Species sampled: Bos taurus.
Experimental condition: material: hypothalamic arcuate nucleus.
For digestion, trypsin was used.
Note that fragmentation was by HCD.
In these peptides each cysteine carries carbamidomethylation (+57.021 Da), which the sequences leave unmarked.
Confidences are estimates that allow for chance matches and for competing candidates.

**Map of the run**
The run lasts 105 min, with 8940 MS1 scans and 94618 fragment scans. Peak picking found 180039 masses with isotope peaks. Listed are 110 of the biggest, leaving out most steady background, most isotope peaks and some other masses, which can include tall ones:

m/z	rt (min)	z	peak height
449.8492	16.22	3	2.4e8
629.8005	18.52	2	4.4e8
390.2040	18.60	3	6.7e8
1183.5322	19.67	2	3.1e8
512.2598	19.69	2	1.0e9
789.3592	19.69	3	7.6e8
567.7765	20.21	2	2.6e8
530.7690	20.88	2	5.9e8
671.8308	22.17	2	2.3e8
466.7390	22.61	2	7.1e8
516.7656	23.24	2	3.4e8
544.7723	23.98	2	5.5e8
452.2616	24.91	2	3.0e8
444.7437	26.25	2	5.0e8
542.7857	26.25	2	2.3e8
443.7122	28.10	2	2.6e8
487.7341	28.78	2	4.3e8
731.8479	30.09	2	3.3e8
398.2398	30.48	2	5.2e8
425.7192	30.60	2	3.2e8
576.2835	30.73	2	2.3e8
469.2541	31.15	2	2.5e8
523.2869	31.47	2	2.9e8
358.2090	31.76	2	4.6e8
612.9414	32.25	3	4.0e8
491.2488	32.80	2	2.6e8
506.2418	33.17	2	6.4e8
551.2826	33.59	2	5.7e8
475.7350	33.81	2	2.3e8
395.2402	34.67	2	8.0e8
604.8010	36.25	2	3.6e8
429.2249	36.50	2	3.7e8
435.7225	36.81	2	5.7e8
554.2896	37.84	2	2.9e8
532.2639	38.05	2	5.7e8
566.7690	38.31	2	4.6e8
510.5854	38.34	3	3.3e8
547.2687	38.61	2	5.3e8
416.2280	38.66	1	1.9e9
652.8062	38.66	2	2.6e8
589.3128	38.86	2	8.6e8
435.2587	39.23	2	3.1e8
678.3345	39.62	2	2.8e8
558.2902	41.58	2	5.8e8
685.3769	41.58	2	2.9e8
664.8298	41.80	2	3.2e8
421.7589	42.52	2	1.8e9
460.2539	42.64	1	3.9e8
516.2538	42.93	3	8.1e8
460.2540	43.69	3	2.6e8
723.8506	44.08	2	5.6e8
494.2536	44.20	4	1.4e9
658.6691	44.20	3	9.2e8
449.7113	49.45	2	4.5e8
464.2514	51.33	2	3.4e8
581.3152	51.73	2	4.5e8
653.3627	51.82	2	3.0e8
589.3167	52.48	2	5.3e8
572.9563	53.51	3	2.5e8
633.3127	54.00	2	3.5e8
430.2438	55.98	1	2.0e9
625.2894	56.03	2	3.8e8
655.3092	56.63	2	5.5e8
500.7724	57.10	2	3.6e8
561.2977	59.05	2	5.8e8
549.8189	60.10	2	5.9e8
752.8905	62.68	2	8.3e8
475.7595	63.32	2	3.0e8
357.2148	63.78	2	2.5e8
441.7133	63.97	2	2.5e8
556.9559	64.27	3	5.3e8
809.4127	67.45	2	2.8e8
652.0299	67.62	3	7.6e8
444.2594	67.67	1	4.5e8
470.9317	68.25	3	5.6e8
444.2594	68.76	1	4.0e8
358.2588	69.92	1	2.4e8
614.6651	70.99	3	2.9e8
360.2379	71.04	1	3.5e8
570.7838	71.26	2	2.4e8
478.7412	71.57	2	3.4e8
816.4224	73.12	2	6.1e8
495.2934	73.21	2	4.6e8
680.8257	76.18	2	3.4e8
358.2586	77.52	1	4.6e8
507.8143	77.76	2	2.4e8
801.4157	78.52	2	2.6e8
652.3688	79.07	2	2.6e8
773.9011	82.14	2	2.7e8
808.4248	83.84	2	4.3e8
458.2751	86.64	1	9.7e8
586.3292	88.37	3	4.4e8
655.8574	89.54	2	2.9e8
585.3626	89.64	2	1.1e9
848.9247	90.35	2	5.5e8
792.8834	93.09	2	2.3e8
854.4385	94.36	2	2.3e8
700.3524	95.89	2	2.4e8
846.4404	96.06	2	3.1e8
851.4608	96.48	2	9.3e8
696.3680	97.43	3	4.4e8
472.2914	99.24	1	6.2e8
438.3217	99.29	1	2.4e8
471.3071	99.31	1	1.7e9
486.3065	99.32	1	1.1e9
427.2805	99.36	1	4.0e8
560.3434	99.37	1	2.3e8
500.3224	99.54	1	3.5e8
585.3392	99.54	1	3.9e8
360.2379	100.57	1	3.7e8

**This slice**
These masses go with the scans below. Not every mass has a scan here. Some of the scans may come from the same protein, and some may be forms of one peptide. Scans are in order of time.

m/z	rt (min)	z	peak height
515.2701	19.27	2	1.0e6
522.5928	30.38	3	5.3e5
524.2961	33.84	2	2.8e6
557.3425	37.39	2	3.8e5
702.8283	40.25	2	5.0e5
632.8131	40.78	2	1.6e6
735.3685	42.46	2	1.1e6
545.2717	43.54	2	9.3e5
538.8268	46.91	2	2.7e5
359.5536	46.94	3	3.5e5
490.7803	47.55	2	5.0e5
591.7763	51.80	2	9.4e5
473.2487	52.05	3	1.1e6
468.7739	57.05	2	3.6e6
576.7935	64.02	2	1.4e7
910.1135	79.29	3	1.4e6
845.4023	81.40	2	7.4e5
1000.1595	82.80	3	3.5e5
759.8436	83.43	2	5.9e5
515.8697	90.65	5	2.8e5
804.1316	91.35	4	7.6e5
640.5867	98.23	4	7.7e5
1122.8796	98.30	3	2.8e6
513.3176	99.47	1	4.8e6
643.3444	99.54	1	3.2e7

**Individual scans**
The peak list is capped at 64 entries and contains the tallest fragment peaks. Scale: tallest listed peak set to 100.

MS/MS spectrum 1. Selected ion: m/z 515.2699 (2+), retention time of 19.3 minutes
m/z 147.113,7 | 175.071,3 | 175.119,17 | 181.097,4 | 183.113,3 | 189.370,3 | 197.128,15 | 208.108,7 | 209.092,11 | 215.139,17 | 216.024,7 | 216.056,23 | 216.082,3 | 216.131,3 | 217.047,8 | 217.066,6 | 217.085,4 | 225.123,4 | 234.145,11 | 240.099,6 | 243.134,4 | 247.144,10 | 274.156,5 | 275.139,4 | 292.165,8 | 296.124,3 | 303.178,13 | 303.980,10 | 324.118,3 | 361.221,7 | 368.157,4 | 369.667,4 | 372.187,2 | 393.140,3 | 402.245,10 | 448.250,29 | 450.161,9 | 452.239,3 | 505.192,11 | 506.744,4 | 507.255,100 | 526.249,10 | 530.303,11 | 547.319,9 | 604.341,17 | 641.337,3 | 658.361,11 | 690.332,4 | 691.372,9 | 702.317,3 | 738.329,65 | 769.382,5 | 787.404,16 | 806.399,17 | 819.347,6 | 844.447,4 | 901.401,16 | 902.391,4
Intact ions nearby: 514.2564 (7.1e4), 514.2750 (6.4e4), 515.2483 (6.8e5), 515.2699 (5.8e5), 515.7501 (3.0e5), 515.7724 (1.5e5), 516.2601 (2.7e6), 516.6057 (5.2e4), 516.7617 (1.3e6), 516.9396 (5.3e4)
Best match: EIEQQVQR
Match probability: 99%
Close rivals: -
Source protein: Carnitine O-palmitoyltransferase 1, muscle isoform (CPT1A, A0A3Q1M507)
Identified fragments: 175.119 = y1; 303.178 = y2; 402.245 = y3; 530.303 = y4; 658.361 = y5; 787.404 = y6; 243.134 = b2; 641.337 = y5-NH3; 225.123 = b2-H2O; 215.139 = a2
Likely interfering peptide: QPDSGVSSVR (2+), giving 361.221 = y3; 448.250 = y4; 547.319 = y5; 604.341 = y6; 691.372 = y7; 806.399 = y8

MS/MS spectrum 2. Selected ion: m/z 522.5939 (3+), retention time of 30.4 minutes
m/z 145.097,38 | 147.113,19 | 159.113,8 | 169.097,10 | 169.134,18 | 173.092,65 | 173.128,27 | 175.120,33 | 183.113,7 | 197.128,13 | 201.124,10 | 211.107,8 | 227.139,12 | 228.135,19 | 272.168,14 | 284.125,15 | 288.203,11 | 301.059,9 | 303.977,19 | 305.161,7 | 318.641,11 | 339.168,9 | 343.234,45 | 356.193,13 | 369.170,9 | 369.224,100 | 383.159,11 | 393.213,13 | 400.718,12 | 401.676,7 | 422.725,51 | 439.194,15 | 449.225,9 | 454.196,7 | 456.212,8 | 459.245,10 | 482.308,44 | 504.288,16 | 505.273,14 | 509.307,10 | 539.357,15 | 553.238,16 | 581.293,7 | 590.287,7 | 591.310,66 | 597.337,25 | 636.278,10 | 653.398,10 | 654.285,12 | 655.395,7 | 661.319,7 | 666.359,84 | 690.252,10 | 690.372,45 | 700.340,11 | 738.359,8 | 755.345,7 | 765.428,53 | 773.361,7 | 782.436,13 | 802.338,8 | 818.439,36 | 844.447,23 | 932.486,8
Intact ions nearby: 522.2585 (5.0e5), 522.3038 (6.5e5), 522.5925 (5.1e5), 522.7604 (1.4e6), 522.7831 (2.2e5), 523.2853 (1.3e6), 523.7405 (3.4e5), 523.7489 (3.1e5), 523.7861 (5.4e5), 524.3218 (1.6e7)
Best match: HSDVNTEENPVPVK at M+1
Match probability: 99%
Close rivals: -
Source protein: DDHD domain containing 2 (DDHD2, A0AAA9SFI1)
Identified fragments: 147.113 = y1; 343.234 = y3; 539.357 = y5; 653.398 = y6; 782.436 = y7; 439.194 = b4; 553.238 = b5; 654.285 = b6; 636.278 = b6-H2O; 318.641 = b6-H2O^2; 383.159 = b7-H2O^2

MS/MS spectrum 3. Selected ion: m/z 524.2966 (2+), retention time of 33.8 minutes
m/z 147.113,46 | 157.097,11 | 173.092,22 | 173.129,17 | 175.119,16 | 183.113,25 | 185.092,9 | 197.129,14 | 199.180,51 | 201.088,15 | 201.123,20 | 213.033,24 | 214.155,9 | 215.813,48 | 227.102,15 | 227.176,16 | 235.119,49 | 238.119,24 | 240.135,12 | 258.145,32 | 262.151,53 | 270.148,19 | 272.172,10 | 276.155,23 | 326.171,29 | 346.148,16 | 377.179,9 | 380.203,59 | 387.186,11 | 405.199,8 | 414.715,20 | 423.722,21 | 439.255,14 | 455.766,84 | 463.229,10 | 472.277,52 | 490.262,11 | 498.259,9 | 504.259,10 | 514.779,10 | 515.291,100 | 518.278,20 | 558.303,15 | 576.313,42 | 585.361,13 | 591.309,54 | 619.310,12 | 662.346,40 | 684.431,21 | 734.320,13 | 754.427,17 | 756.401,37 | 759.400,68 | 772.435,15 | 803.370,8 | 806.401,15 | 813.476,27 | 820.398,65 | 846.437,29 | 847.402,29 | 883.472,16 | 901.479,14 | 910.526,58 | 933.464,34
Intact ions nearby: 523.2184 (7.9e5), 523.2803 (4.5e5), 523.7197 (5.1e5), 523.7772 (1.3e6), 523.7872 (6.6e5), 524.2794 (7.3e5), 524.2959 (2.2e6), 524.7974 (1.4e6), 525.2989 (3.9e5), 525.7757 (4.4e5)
Best match: HPEVLPVEK
Match probability: 99%
Close rivals: -
Source protein: RALBP1 associated Eps domain containing 1 (REPS1, F6Q4T4)
Identified fragments: 147.113 = y1; 276.155 = y2; 472.277 = y4; 585.361 = y5; 684.431 = y6; 813.476 = y7; 910.526 = y8; 455.766 = y8^2; 235.119 = b2; 463.229 = b4; 576.313 = b5; 772.435 = b7; 901.479 = b8; 258.145 = y2-H2O; 346.148 = b3-H2O; 558.303 = b5-H2O; 754.427 = b7-H2O; 883.472 = b8-H2O; 515.291 = p-H2O^2; 326.171 = PEV internal; 439.255 = PEVL internal

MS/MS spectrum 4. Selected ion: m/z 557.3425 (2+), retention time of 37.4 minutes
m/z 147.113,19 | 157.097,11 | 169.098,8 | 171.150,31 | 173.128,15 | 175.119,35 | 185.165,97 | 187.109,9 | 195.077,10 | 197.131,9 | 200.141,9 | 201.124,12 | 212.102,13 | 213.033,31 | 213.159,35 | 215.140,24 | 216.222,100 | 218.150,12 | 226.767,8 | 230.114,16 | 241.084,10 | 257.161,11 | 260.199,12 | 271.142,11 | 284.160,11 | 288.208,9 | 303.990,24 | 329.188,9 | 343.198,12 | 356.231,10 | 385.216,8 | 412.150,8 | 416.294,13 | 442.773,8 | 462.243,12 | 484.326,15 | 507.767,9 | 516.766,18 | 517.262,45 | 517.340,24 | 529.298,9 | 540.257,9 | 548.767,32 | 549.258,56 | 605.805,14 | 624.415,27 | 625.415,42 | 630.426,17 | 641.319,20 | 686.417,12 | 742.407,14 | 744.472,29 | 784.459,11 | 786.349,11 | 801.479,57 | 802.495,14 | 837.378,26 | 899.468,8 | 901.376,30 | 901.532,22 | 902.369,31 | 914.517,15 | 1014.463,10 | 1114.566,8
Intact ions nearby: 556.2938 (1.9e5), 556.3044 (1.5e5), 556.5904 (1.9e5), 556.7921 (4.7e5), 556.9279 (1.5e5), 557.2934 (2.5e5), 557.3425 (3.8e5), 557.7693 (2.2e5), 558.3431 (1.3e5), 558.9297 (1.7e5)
Best match: not identified

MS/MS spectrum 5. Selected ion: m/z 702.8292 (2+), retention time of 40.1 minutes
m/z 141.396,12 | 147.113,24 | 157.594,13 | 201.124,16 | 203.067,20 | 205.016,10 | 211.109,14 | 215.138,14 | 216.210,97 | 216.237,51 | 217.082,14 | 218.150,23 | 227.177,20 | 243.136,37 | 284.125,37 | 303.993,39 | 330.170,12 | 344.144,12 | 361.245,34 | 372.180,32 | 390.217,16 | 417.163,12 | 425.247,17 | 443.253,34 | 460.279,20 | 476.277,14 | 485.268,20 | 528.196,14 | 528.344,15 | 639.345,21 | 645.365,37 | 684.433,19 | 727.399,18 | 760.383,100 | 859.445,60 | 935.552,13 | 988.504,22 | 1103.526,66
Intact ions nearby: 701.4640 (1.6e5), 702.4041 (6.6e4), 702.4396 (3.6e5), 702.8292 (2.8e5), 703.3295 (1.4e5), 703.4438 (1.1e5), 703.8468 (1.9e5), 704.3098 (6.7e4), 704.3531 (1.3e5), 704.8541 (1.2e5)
Best match: DSVDEVDGSISGPK
Match probability: 99%
Close rivals: -
Source protein: Transport and Golgi organization protein 1 homolog (MIA3, Q0VC16)
Identified fragments: 147.113 = y1; 645.365 = y7; 760.383 = y8; 859.445 = y9; 988.504 = y10; 1103.526 = y11; 203.067 = b2; 417.163 = b4; 372.180 = y8-NH3^2; 284.125 = b3-H2O; 528.196 = b5-H2O; 201.124 = SI internal; 344.144 = VDE internal

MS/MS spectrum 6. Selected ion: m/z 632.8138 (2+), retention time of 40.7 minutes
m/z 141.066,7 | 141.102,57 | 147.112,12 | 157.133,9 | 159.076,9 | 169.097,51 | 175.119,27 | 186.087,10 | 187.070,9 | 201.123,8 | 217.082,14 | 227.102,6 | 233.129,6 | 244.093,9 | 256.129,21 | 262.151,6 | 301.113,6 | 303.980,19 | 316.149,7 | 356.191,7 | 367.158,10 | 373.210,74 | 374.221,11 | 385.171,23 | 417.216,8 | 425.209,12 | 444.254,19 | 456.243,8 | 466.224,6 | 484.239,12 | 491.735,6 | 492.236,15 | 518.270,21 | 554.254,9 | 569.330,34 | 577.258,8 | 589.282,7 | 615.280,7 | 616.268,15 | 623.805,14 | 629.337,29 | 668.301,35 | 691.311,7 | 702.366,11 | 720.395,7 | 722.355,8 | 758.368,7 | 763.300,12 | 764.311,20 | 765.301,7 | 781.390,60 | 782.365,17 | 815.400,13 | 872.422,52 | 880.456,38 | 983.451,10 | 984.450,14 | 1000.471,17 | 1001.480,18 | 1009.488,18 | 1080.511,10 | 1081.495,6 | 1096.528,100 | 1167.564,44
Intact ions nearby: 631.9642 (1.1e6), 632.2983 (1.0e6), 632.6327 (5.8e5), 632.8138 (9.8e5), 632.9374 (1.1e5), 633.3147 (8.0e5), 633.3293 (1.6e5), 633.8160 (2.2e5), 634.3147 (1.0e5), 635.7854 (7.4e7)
Best match: PASEVLNEYSR
Match probability: 99%
Close rivals: -
Source protein: Vesicle transport protein USE1 (USE1, F6QDZ3)
Identified fragments: 175.119 = y1; 262.151 = y2; 425.209 = y3; 554.254 = y4; 668.301 = y5; 781.390 = y6; 880.456 = y7; 1009.488 = y8; 1096.528 = y9; 1167.564 = y10; 169.097 = b2; 256.129 = b3; 385.171 = b4; 484.239 = b5; 367.158 = b4-H2O; 466.224 = b5-H2O; 141.102 = a2; 456.243 = a5; 623.805 = p-H2O^2; 141.066 = AS-H2O internal; 159.076 = AS internal; 217.082 = SE internal; 244.093 = NE internal; 316.149 = SEV internal

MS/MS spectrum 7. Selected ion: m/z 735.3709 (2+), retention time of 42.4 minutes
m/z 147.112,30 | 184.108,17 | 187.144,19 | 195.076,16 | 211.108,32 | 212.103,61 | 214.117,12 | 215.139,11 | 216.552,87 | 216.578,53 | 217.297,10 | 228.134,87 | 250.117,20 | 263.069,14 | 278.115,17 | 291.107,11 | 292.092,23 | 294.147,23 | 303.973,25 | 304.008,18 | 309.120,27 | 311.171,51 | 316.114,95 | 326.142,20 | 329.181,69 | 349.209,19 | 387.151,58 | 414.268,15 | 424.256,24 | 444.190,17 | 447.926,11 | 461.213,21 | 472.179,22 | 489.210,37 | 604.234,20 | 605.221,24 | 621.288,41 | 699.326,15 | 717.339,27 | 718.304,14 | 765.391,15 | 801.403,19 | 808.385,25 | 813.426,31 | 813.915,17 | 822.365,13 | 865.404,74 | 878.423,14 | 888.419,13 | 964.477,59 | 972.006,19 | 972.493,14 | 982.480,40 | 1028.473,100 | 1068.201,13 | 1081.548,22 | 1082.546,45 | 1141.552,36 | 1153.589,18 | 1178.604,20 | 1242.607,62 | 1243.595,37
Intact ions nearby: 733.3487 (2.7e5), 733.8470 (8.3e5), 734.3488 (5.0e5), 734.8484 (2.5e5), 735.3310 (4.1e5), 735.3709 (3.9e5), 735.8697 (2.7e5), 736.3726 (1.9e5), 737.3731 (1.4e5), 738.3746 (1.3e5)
Best match: VQTIYGGTNEIM[+15.9949]K
Match probability: 99%
Close rivals: -
Source protein: Long-chain specific acyl-CoA dehydrogenase, mitochondrial (ACADL, A0AAA9U0U6)
Identified fragments: 147.112 = y1; 294.147 = y2; 808.385 = y7; 865.404 = y8; 1028.473 = y9; 1141.552 = y10; 1242.607 = y11; 228.134 = b2; 329.181 = b3; 801.403 = y8-CH4SO; 1178.604 = y11-CH4SO; 211.108 = b2-NH3; 311.171 = b3-H2O; 424.256 = b4-H2O; 278.115 = YGG internal

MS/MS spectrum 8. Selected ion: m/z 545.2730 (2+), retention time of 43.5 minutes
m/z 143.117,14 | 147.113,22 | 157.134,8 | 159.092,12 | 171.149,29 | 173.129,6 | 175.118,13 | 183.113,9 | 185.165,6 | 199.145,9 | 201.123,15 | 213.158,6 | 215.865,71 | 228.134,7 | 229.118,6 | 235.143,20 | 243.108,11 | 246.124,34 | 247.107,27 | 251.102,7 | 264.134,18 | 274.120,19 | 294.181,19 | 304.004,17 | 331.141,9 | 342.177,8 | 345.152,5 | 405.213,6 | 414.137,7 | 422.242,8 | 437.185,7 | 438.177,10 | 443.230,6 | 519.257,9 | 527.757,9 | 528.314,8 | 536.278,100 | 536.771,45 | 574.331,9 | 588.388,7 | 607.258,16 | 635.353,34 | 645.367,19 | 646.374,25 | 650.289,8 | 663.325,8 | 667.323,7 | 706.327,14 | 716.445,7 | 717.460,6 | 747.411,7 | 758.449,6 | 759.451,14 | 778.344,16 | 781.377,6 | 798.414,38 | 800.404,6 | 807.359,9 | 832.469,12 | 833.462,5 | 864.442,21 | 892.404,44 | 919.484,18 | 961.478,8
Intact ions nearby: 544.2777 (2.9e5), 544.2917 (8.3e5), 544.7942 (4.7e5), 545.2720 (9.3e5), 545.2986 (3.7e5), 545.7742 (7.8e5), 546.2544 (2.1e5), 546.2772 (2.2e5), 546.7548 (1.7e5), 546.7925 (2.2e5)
Best match: QYYVNQFK
Match probability: 99%
Close rivals: -
Source protein: RALBP1 associated Eps domain containing 1 (REPS1, F6Q4T4)
Identified fragments: 147.113 = y1; 294.181 = y2; 422.242 = y3; 536.278 = y4; 635.353 = y5; 798.414 = y6; 961.478 = y7; 405.213 = y3-NH3; 519.257 = y4-NH3; 274.120 = b2-H2O; 437.185 = b3-H2O; 650.289 = b5-H2O; 778.344 = b6-H2O; 264.134 = a2; 342.177 = VNQ internal

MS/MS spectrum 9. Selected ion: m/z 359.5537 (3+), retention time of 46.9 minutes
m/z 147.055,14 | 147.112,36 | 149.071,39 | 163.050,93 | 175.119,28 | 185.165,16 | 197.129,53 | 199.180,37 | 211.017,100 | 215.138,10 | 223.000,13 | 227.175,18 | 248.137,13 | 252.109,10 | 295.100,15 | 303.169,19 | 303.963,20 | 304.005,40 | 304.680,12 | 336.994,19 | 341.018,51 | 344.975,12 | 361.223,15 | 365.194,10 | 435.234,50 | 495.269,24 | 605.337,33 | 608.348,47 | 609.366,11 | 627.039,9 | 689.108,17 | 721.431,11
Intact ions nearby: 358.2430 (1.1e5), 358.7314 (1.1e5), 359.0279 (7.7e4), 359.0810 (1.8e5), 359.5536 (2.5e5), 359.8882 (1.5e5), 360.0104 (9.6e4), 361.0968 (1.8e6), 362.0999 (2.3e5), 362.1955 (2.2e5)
Best match: EIIILHNPK
Match probability: 99%
Close rivals: -
Source protein: DDHD domain containing 2 (DDHD2, A0AAA9SFI1)
Identified fragments: 147.112 = y1; 495.269 = y4; 248.137 = y4^2; 608.348 = y5; 304.680 = y5^2; 721.431 = y6; 361.223 = y6^2; 215.138 = a2

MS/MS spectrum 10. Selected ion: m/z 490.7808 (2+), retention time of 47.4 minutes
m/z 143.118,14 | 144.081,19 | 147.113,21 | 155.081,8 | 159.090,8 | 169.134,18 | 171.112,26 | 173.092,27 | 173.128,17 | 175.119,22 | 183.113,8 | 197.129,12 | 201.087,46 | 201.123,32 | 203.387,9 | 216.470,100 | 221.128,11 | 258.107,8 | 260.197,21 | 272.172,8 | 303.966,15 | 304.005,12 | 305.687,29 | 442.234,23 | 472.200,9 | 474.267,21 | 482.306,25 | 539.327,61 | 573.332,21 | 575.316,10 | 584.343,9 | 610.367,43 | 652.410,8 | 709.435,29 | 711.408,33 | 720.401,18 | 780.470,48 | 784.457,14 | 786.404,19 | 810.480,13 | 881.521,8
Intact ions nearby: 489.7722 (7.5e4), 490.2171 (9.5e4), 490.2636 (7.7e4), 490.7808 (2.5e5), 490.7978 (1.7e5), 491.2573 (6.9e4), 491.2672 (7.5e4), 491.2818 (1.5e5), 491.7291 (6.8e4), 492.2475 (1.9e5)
Best match: AEAGLGPLPR
Match probability: 99%
Close rivals: -
Source protein: Peroxisomal membrane protein 2 (PXMP2, Q2KIY1)
Identified fragments: 175.119 = y1; 272.172 = y2; 482.306 = y4; 539.327 = y5; 652.410 = y6; 709.435 = y7; 780.470 = y8; 201.087 = b2; 442.234 = b5; 173.092 = a2; 258.107 = EAG internal

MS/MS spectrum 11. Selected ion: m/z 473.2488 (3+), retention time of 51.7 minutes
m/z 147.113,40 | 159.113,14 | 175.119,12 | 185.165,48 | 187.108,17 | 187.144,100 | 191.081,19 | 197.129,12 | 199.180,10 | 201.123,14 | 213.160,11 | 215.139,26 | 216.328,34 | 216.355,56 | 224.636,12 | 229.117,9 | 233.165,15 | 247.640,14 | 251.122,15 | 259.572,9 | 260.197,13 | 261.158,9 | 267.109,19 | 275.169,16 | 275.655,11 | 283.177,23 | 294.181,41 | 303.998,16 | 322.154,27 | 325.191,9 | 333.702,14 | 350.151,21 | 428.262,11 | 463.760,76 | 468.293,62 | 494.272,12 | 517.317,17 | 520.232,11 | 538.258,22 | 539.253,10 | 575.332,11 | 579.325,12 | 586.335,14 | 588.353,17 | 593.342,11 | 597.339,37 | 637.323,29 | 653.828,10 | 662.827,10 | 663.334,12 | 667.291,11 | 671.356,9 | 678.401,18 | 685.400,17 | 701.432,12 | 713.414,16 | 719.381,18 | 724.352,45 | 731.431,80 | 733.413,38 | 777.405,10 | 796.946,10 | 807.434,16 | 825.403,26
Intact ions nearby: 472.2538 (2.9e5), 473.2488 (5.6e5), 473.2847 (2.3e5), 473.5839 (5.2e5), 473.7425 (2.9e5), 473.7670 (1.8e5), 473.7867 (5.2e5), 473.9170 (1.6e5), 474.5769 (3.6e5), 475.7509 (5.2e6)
Best match: HKLDVTSVEDFK
Match probability: 99%
Close rivals: -
Source protein: T-complex protein 1 subunit epsilon (CCT5, F1MWD3)
Identified fragments: 147.113 = y1; 294.181 = y2; 637.323 = y5; 724.352 = y6; 825.403 = y7; 494.272 = b4; 247.640 = b4^2; 593.342 = b5; 575.332 = b5-H2O

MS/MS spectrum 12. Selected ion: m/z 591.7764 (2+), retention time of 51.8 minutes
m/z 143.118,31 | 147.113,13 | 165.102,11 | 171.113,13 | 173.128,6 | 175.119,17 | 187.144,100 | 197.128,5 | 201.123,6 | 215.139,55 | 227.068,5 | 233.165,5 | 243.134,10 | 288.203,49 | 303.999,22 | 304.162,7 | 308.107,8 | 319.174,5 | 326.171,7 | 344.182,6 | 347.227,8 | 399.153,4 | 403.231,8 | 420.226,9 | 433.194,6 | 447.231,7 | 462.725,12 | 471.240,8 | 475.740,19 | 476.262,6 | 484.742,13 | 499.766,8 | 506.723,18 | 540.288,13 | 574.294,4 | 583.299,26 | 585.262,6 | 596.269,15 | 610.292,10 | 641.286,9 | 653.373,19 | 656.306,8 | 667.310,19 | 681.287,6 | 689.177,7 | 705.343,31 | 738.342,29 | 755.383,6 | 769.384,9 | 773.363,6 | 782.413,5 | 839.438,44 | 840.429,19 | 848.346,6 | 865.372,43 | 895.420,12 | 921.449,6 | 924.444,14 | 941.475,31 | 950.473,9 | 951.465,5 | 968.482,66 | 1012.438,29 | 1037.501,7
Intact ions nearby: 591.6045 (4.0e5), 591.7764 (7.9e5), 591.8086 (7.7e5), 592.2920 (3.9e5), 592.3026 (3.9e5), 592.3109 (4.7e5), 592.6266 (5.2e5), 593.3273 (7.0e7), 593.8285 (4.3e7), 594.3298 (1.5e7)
Best match: GLFCNDESIK
Match probability: 99%
Close rivals: -
Source protein: Phospholipid phosphatase 1 (PLPP1, Q32KV9)
Identified fragments: 147.113 = y1; 347.227 = y3; 705.343 = y6; 865.372 = y7; 433.194 = y7^2; 1012.438 = y8; 506.723 = y8^2; 171.113 = b2; 848.346 = y7-NH3; 143.118 = a2

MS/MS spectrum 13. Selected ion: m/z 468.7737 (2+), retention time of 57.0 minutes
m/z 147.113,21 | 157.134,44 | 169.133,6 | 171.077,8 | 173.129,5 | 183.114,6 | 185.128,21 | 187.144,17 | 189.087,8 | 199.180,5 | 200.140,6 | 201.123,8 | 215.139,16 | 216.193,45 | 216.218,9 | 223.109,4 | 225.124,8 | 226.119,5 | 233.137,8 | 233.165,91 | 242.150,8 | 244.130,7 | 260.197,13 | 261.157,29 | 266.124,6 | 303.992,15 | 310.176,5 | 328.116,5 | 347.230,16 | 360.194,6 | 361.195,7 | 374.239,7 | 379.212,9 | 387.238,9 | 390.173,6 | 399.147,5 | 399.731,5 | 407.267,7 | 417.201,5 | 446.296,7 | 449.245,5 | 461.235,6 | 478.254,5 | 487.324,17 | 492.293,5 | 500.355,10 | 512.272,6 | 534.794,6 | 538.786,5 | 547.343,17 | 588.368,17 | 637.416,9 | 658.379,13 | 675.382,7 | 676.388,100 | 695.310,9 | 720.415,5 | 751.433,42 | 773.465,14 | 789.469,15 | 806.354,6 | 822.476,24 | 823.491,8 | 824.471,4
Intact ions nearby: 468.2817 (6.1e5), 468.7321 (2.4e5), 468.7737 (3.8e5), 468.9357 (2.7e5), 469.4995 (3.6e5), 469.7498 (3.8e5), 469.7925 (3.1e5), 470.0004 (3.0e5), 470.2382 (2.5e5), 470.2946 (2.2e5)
Best match: FIETVSLK
Match probability: 99%
Close rivals: -
Source protein: Transmembrane protein 47 (TMEM47, Q1JPA3)
Identified fragments: 147.113 = y1; 260.197 = y2; 347.230 = y3; 446.296 = y4; 547.343 = y5; 676.388 = y6; 789.469 = y7; 261.157 = b2; 215.139 = y4-NH3^2; 658.379 = y6-H2O; 233.165 = a2
Likely interfering peptide: LAYTLLNK (2+), giving 185.128 = b2; 374.239 = y3; 487.324 = y4; 588.368 = y5; 751.433 = y6; 822.476 = y7

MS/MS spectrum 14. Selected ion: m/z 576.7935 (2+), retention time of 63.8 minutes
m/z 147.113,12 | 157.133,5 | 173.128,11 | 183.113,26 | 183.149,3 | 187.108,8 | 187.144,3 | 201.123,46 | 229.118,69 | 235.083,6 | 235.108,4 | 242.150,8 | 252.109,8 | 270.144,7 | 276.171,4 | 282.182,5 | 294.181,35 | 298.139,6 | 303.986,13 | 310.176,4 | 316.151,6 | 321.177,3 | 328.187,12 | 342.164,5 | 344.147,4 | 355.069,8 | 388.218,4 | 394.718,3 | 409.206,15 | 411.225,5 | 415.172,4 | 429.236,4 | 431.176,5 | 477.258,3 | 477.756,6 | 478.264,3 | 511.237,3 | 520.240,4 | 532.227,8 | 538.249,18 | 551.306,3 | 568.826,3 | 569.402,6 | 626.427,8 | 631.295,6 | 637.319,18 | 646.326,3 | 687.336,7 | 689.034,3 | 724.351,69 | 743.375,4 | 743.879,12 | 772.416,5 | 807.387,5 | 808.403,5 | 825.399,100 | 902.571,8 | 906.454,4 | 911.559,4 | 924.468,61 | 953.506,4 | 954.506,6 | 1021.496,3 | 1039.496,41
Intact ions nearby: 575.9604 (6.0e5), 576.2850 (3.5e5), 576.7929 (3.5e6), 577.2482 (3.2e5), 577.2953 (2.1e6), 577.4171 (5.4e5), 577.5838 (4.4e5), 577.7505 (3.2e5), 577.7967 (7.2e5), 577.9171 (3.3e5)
Against scan 11, this peptide measures about 265.15 Da lighter. The peaks in common include scan 11's y1, y2, y5, y6 and y7. Shifted by that mass: that scan's b4 to 229.118 (b2 here), b5 to 328.187 (b3 here).
Best match: LDVTSVEDFK
Match probability: 99%
Close rivals: -
Source protein: T-complex protein 1 subunit epsilon (CCT5, F1MWD3)
Identified fragments: 147.113 = y1; 294.181 = y2; 409.206 = y3; 538.249 = y4; 637.319 = y5; 724.351 = y6; 825.399 = y7; 924.468 = y8; 1039.496 = y9; 229.118 = b2; 328.187 = b3; 429.236 = b4; 276.171 = y2-H2O; 520.240 = y4-H2O; 807.387 = y7-H2O; 906.454 = y8-H2O; 310.176 = b3-H2O; 411.225 = b4-H2O; 201.123 = a2; 187.108 = SV internal; 298.139 = DVT-H2O internal; 316.151 = DVT internal; 344.147 = VED internal; 431.176 = SVED internal

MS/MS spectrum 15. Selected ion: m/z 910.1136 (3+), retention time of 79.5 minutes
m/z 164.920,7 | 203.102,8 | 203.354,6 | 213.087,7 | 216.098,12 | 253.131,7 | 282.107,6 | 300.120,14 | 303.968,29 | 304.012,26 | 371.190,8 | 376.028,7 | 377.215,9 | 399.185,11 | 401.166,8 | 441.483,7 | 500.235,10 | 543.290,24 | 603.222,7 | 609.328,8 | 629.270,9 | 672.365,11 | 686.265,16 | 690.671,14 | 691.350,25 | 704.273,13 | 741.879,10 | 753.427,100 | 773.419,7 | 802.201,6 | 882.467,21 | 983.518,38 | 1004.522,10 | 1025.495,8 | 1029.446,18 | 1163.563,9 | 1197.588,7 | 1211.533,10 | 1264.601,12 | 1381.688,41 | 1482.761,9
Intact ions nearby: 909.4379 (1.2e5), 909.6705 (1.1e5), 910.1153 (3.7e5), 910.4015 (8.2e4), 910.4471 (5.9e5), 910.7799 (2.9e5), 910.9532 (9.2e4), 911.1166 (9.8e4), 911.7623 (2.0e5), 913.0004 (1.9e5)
Best match: unidentified

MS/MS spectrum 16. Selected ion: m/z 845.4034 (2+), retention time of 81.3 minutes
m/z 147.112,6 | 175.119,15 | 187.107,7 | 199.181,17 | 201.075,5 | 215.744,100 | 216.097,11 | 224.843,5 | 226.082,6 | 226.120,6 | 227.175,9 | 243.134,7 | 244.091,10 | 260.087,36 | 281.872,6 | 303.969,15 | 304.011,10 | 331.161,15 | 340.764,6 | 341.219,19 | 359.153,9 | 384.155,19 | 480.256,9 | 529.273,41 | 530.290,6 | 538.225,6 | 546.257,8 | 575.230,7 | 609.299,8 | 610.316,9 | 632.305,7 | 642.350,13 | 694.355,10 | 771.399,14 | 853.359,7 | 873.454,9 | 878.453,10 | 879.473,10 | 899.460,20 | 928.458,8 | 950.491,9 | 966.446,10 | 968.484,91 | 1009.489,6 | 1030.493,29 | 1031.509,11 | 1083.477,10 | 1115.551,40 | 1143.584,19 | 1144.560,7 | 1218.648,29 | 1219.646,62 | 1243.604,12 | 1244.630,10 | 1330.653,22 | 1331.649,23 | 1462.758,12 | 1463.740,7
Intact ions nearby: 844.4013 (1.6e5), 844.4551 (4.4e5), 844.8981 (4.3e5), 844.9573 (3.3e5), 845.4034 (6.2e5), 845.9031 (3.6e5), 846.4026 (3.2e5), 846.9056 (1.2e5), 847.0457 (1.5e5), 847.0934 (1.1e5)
Best match: GYYYLMQELPQER
Match probability: 99%
Close rivals: -
Source protein: Long-chain specific acyl-CoA dehydrogenase, mitochondrial (ACADL, A0AAA9U0U6)
Identified fragments: 175.119 = y1; 529.273 = y4; 642.350 = y5; 771.399 = y6; 899.460 = y7; 1030.493 = y8; 1143.584 = y9; 384.155 = b3

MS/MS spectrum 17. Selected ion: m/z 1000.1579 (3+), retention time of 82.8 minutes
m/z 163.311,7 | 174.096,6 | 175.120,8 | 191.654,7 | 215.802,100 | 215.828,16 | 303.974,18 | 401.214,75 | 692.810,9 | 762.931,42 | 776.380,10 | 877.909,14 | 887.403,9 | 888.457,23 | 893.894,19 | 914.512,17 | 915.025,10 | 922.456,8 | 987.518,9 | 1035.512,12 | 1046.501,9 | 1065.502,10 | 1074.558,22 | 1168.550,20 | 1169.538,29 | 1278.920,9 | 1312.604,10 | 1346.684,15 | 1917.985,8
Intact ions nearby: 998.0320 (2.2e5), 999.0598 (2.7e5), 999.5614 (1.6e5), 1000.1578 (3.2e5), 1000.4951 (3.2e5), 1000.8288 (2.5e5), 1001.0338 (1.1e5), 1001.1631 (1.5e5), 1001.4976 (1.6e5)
Best match: VAPPNADLEQGFQEGVSNASVIM[+15.9949]QVPER
Match probability: 90%
Close rivals: -
Source protein: Mitochondrial fission factor (MFF, A0A3Q1MNF4)
Identified fragments: 175.120 = y1; 401.214 = y3; 888.457 = y7; 987.518 = y8; 1074.558 = y9; 1346.684 = y12; 1046.501 = y19^2; 1035.512 = b10

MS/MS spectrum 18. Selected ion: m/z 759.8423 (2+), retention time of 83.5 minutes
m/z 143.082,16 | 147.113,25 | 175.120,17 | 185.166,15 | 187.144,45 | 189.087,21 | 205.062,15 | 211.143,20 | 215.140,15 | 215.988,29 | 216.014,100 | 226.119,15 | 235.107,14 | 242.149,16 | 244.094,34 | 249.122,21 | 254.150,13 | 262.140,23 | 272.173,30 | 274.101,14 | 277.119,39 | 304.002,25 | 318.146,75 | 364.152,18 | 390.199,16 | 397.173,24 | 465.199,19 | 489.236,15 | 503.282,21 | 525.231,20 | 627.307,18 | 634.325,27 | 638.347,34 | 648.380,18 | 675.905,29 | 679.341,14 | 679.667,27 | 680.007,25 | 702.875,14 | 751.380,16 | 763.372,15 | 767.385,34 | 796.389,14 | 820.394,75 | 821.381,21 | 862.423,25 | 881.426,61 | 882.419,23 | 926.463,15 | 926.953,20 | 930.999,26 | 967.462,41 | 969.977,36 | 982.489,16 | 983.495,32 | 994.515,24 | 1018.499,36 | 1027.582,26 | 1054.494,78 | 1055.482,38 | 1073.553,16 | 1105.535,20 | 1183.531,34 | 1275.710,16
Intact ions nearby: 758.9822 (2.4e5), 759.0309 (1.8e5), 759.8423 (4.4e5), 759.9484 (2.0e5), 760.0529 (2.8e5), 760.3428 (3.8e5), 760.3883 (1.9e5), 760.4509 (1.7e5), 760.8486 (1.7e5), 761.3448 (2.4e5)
Best match: TSFESFGEMLQDK
Match probability: 99%
Close rivals: -
Source protein: Transport and Golgi organization protein 1 homolog (MIA3, Q0VC16)
Identified fragments: 147.113 = y1; 262.140 = y2; 390.199 = y3; 503.282 = y4; 634.325 = y5; 763.372 = y6; 820.394 = y7; 967.462 = y8; 1054.494 = y9; 1183.531 = y10; 189.087 = b2; 465.199 = b4; 318.146 = b3-H2O; 364.152 = SFE internal

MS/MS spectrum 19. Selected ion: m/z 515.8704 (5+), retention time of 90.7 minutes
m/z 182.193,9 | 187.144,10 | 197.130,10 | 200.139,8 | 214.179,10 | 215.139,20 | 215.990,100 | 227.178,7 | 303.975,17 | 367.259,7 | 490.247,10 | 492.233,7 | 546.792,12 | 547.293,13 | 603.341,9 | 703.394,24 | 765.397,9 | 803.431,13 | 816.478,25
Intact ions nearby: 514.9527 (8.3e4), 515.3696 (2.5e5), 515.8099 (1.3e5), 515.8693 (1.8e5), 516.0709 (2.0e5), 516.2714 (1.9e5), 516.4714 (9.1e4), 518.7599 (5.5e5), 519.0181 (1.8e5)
Best match: ELVDTAHSM[+15.9949]GITVLLDVVHSHASK
Match probability: 60%
Close rivals: -
Source protein: 1,4-alpha-glucan-branching enzyme (GBE1, A0A3Q1MPG8), if the peptide is right
Identified fragments: 765.397 = y7; 490.247 = y9^2; 546.792 = y10^2; 603.341 = y11^2; 703.394 = y13^2; 215.139 = a2; 547.293 = y10^2+i

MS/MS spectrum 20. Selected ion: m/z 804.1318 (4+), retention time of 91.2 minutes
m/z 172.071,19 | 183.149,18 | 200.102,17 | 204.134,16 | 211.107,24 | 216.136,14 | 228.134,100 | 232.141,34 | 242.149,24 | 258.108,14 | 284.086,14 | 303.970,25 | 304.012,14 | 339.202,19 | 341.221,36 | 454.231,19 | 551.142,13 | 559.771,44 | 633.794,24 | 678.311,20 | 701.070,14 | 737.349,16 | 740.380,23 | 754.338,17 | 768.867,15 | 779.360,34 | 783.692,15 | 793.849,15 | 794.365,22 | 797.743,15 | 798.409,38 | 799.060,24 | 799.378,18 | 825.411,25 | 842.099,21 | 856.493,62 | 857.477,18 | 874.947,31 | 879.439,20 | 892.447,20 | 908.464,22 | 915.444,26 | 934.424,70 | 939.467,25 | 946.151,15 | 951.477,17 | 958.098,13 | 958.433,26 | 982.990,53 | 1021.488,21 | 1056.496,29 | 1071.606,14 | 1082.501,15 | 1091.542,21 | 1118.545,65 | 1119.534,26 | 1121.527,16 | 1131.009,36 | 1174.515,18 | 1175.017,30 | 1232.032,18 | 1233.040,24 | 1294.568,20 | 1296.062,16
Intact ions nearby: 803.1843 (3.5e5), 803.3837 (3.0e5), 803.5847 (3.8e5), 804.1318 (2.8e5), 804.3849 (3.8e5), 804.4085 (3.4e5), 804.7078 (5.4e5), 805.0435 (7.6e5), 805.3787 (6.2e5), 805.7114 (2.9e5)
Best match: VQLAPLQDSPPVHEDDRAFEVMDEFDGR at M+1
Match probability: 90%
Close rivals: -
Source protein: Tight junction protein 2 (TJP2, A0A3Q1NJS7)
Identified fragments: 232.141 = y2; 793.849 = y13^2; 1131.009 = y19^2; 754.338 = y19^3; 1174.515 = y20^2; 1232.032 = y21^2; 1296.062 = y22^2; 934.424 = y24^3; 958.098 = y25^3; 228.134 = b2; 341.221 = b3; 211.107 = b2-NH3; 799.378 = p-H2O^4; 339.202 = PLQ internal; 454.231 = PLQD internal; 958.433 = y25^3+i; 1175.017 = y20^2+i

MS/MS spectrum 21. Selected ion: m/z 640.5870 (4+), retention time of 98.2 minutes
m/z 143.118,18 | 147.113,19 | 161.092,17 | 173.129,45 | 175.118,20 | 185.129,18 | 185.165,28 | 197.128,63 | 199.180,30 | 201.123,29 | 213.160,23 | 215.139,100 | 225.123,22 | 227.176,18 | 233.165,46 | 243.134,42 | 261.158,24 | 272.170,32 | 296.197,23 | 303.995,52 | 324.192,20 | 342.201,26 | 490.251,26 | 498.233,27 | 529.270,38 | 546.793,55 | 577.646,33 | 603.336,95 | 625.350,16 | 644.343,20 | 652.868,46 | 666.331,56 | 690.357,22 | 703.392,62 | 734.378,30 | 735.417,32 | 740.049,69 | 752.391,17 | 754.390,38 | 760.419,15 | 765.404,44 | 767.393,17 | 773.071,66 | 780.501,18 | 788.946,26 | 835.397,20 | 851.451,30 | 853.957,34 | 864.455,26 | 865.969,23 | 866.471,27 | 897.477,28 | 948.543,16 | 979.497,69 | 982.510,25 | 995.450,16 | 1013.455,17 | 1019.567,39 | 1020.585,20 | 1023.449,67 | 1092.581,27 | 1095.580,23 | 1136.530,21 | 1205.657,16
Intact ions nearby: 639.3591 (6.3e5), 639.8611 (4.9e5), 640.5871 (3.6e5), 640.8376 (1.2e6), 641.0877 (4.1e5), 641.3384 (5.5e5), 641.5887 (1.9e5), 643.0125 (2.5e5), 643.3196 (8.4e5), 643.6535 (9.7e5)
Best match: ELVDTAHSMGITVLLDVVHSHASK
Match probability: 99%
Close rivals: -
Source protein: 1,4-alpha-glucan-branching enzyme (GBE1, A0A3Q1MPG8)
Identified fragments: 147.113 = y1; 529.270 = y5; 666.331 = y6; 765.404 = y7; 979.497 = y9; 490.251 = y9^2; 1092.581 = y10; 546.793 = y10^2; 1205.657 = y11; 603.336 = y11^2; 652.868 = y12^2; 703.392 = y13^2; 853.957 = y16^2; 897.477 = y17^2; 644.343 = y18^3; 740.049 = y21^3; 773.071 = y22^3; 243.134 = b2; 342.201 = b3; 734.378 = b14^2; 752.391 = b21^3; 225.123 = b2-H2O; 324.192 = b3-H2O; 835.397 = b8-H2O; 1023.449 = b10-H2O; 1136.530 = b11-H2O; 215.139 = a2; 173.129 = TV-CO internal; 185.165 = LV-CO internal; 199.180 = LL-CO internal; 201.123 = TV internal; 213.160 = LV internal; 227.176 = LL internal

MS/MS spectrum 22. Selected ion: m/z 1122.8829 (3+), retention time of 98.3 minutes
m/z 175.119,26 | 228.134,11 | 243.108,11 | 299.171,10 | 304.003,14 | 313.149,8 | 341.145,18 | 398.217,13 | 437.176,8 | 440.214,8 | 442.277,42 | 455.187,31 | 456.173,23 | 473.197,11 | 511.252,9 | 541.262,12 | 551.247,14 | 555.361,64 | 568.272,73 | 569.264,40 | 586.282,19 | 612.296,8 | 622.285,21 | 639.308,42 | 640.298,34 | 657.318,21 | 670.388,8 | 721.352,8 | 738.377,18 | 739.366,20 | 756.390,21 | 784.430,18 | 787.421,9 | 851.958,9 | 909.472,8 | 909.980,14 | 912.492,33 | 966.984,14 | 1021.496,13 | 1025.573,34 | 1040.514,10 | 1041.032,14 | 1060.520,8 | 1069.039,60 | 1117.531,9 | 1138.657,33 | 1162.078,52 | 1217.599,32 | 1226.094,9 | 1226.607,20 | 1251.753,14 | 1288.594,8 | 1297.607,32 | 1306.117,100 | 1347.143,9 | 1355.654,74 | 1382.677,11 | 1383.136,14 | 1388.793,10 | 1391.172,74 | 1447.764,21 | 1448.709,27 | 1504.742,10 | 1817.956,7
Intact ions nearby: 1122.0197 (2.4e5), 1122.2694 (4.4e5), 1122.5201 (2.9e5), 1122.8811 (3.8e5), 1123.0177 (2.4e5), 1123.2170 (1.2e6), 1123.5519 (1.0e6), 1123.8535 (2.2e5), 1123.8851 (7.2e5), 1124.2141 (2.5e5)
Best match: ETGANLAVCQWGFDDEANHLLLQNDLPAVR
Match probability: 99%
Close rivals: -
Source protein: T-complex protein 1 subunit epsilon (CCT5, F1MWD3)
Identified fragments: 175.119 = y1; 442.277 = y4; 555.361 = y5; 670.388 = y6; 784.430 = y7; 912.492 = y8; 1025.573 = y9; 1138.657 = y10; 1251.753 = y11; 1388.793 = y12; 851.958 = y15^2; 1817.956 = y16; 909.472 = y16^2; 966.984 = y17^2; 1040.514 = y18^2; 1069.039 = y19^2; 1162.078 = y20^2; 1226.094 = y21^2; 1306.117 = y22^2; 1355.654 = y23^2; 1391.172 = y24^2; 1504.742 = y26^2; 473.197 = b5; 586.282 = b6; 657.318 = b7; 756.390 = b8; 1060.520 = y19-NH3^2; 1217.599 = y21-NH3^2; 1297.607 = y22-NH3^2; 1347.143 = y23-NH3^2; 1382.677 = y24-NH3^2; 341.145 = b4-H2O; 455.187 = b5-H2O; 456.173 = b5-NH3; 568.272 = b6-H2O; 569.264 = b6-NH3; 639.308 = b7-H2O; 640.298 = b7-NH3; 738.377 = b8-H2O; 739.366 = b8-NH3; 228.134 = NL internal; 243.108 = QN internal; 299.171 = ANL internal; 440.214 = NDLP internal; 909.980 = y16^2+i

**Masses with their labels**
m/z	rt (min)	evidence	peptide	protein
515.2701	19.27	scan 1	EIEQQVQR	CPT1A
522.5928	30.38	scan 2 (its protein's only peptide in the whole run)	HSDVNTEENPVPVK at M+1	DDHD2 (rests on one peptide)
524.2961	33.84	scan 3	HPEVLPVEK	REPS1
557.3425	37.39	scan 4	unknown	-
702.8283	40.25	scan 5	DSVDEVDGSISGPK	MIA3
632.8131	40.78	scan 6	PASEVLNEYSR	USE1
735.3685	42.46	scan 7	VQTIYGGTNEIM[+15.9949]K	ACADL
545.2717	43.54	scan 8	QYYVNQFK	REPS1
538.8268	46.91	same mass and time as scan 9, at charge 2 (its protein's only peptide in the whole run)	EIIILHNPK	DDHD2 (rests on one peptide)
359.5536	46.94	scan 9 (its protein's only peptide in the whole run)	EIIILHNPK	DDHD2 (rests on one peptide)
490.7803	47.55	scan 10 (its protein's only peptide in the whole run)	AEAGLGPLPR	PXMP2 (rests on one peptide)
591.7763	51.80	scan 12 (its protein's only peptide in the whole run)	GLFCNDESIK	PLPP1 (rests on one peptide)
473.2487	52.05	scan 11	HKLDVTSVEDFK	CCT5
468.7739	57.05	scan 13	FIETVSLK	TMEM47
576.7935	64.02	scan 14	LDVTSVEDFK	CCT5
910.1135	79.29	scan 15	unknown	-
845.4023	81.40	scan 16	GYYYLMQELPQER	ACADL
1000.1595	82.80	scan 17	VAPPNADLEQGFQEGVSNASVIM[+15.9949]QVPER	MFF
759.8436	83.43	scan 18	TSFESFGEMLQDK	MIA3
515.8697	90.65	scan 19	ELVDTAHSM[+15.9949]GITVLLDVVHSHASK (uncertain)	GBE1, if the peptide is right
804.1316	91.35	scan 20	VQLAPLQDSPPVHEDDRAFEVMDEFDGR at M+1	TJP2
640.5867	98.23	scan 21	ELVDTAHSMGITVLLDVVHSHASK	GBE1
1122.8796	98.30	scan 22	ETGANLAVCQWGFDDEANHLLLQNDLPAVR	CCT5
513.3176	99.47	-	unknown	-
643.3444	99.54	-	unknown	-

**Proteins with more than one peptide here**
- Scans 2 and 9: 2 peptides of DDHD domain containing 2 (DDHD2, A0AAA9SFI1). These scans cover residues 158-166 and 626-639 of its 731 residues.
- Scans 3 and 8: 2 peptides of RALBP1 associated Eps domain containing 1 (REPS1, F6Q4T4). These scans cover residues 287-294 and 652-660 of its 795 residues.
- Scans 5 and 18: 2 peptides of Transport and Golgi organization protein 1 homolog (MIA3, Q0VC16). These scans cover residues 225-237 and 591-604 of its 1905 residues.
- Scans 7 and 16: 2 peptides of Long-chain specific acyl-CoA dehydrogenase, mitochondrial (ACADL, A0AAA9U0U6). These scans cover residues 283-295 and 410-422 of its 433 residues.
- Scans 11, 14 and 22: 3 peptides of T-complex protein 1 subunit epsilon (CCT5, F1MWD3). These scans cover residues 264-275 and 294-323 of its 541 residues.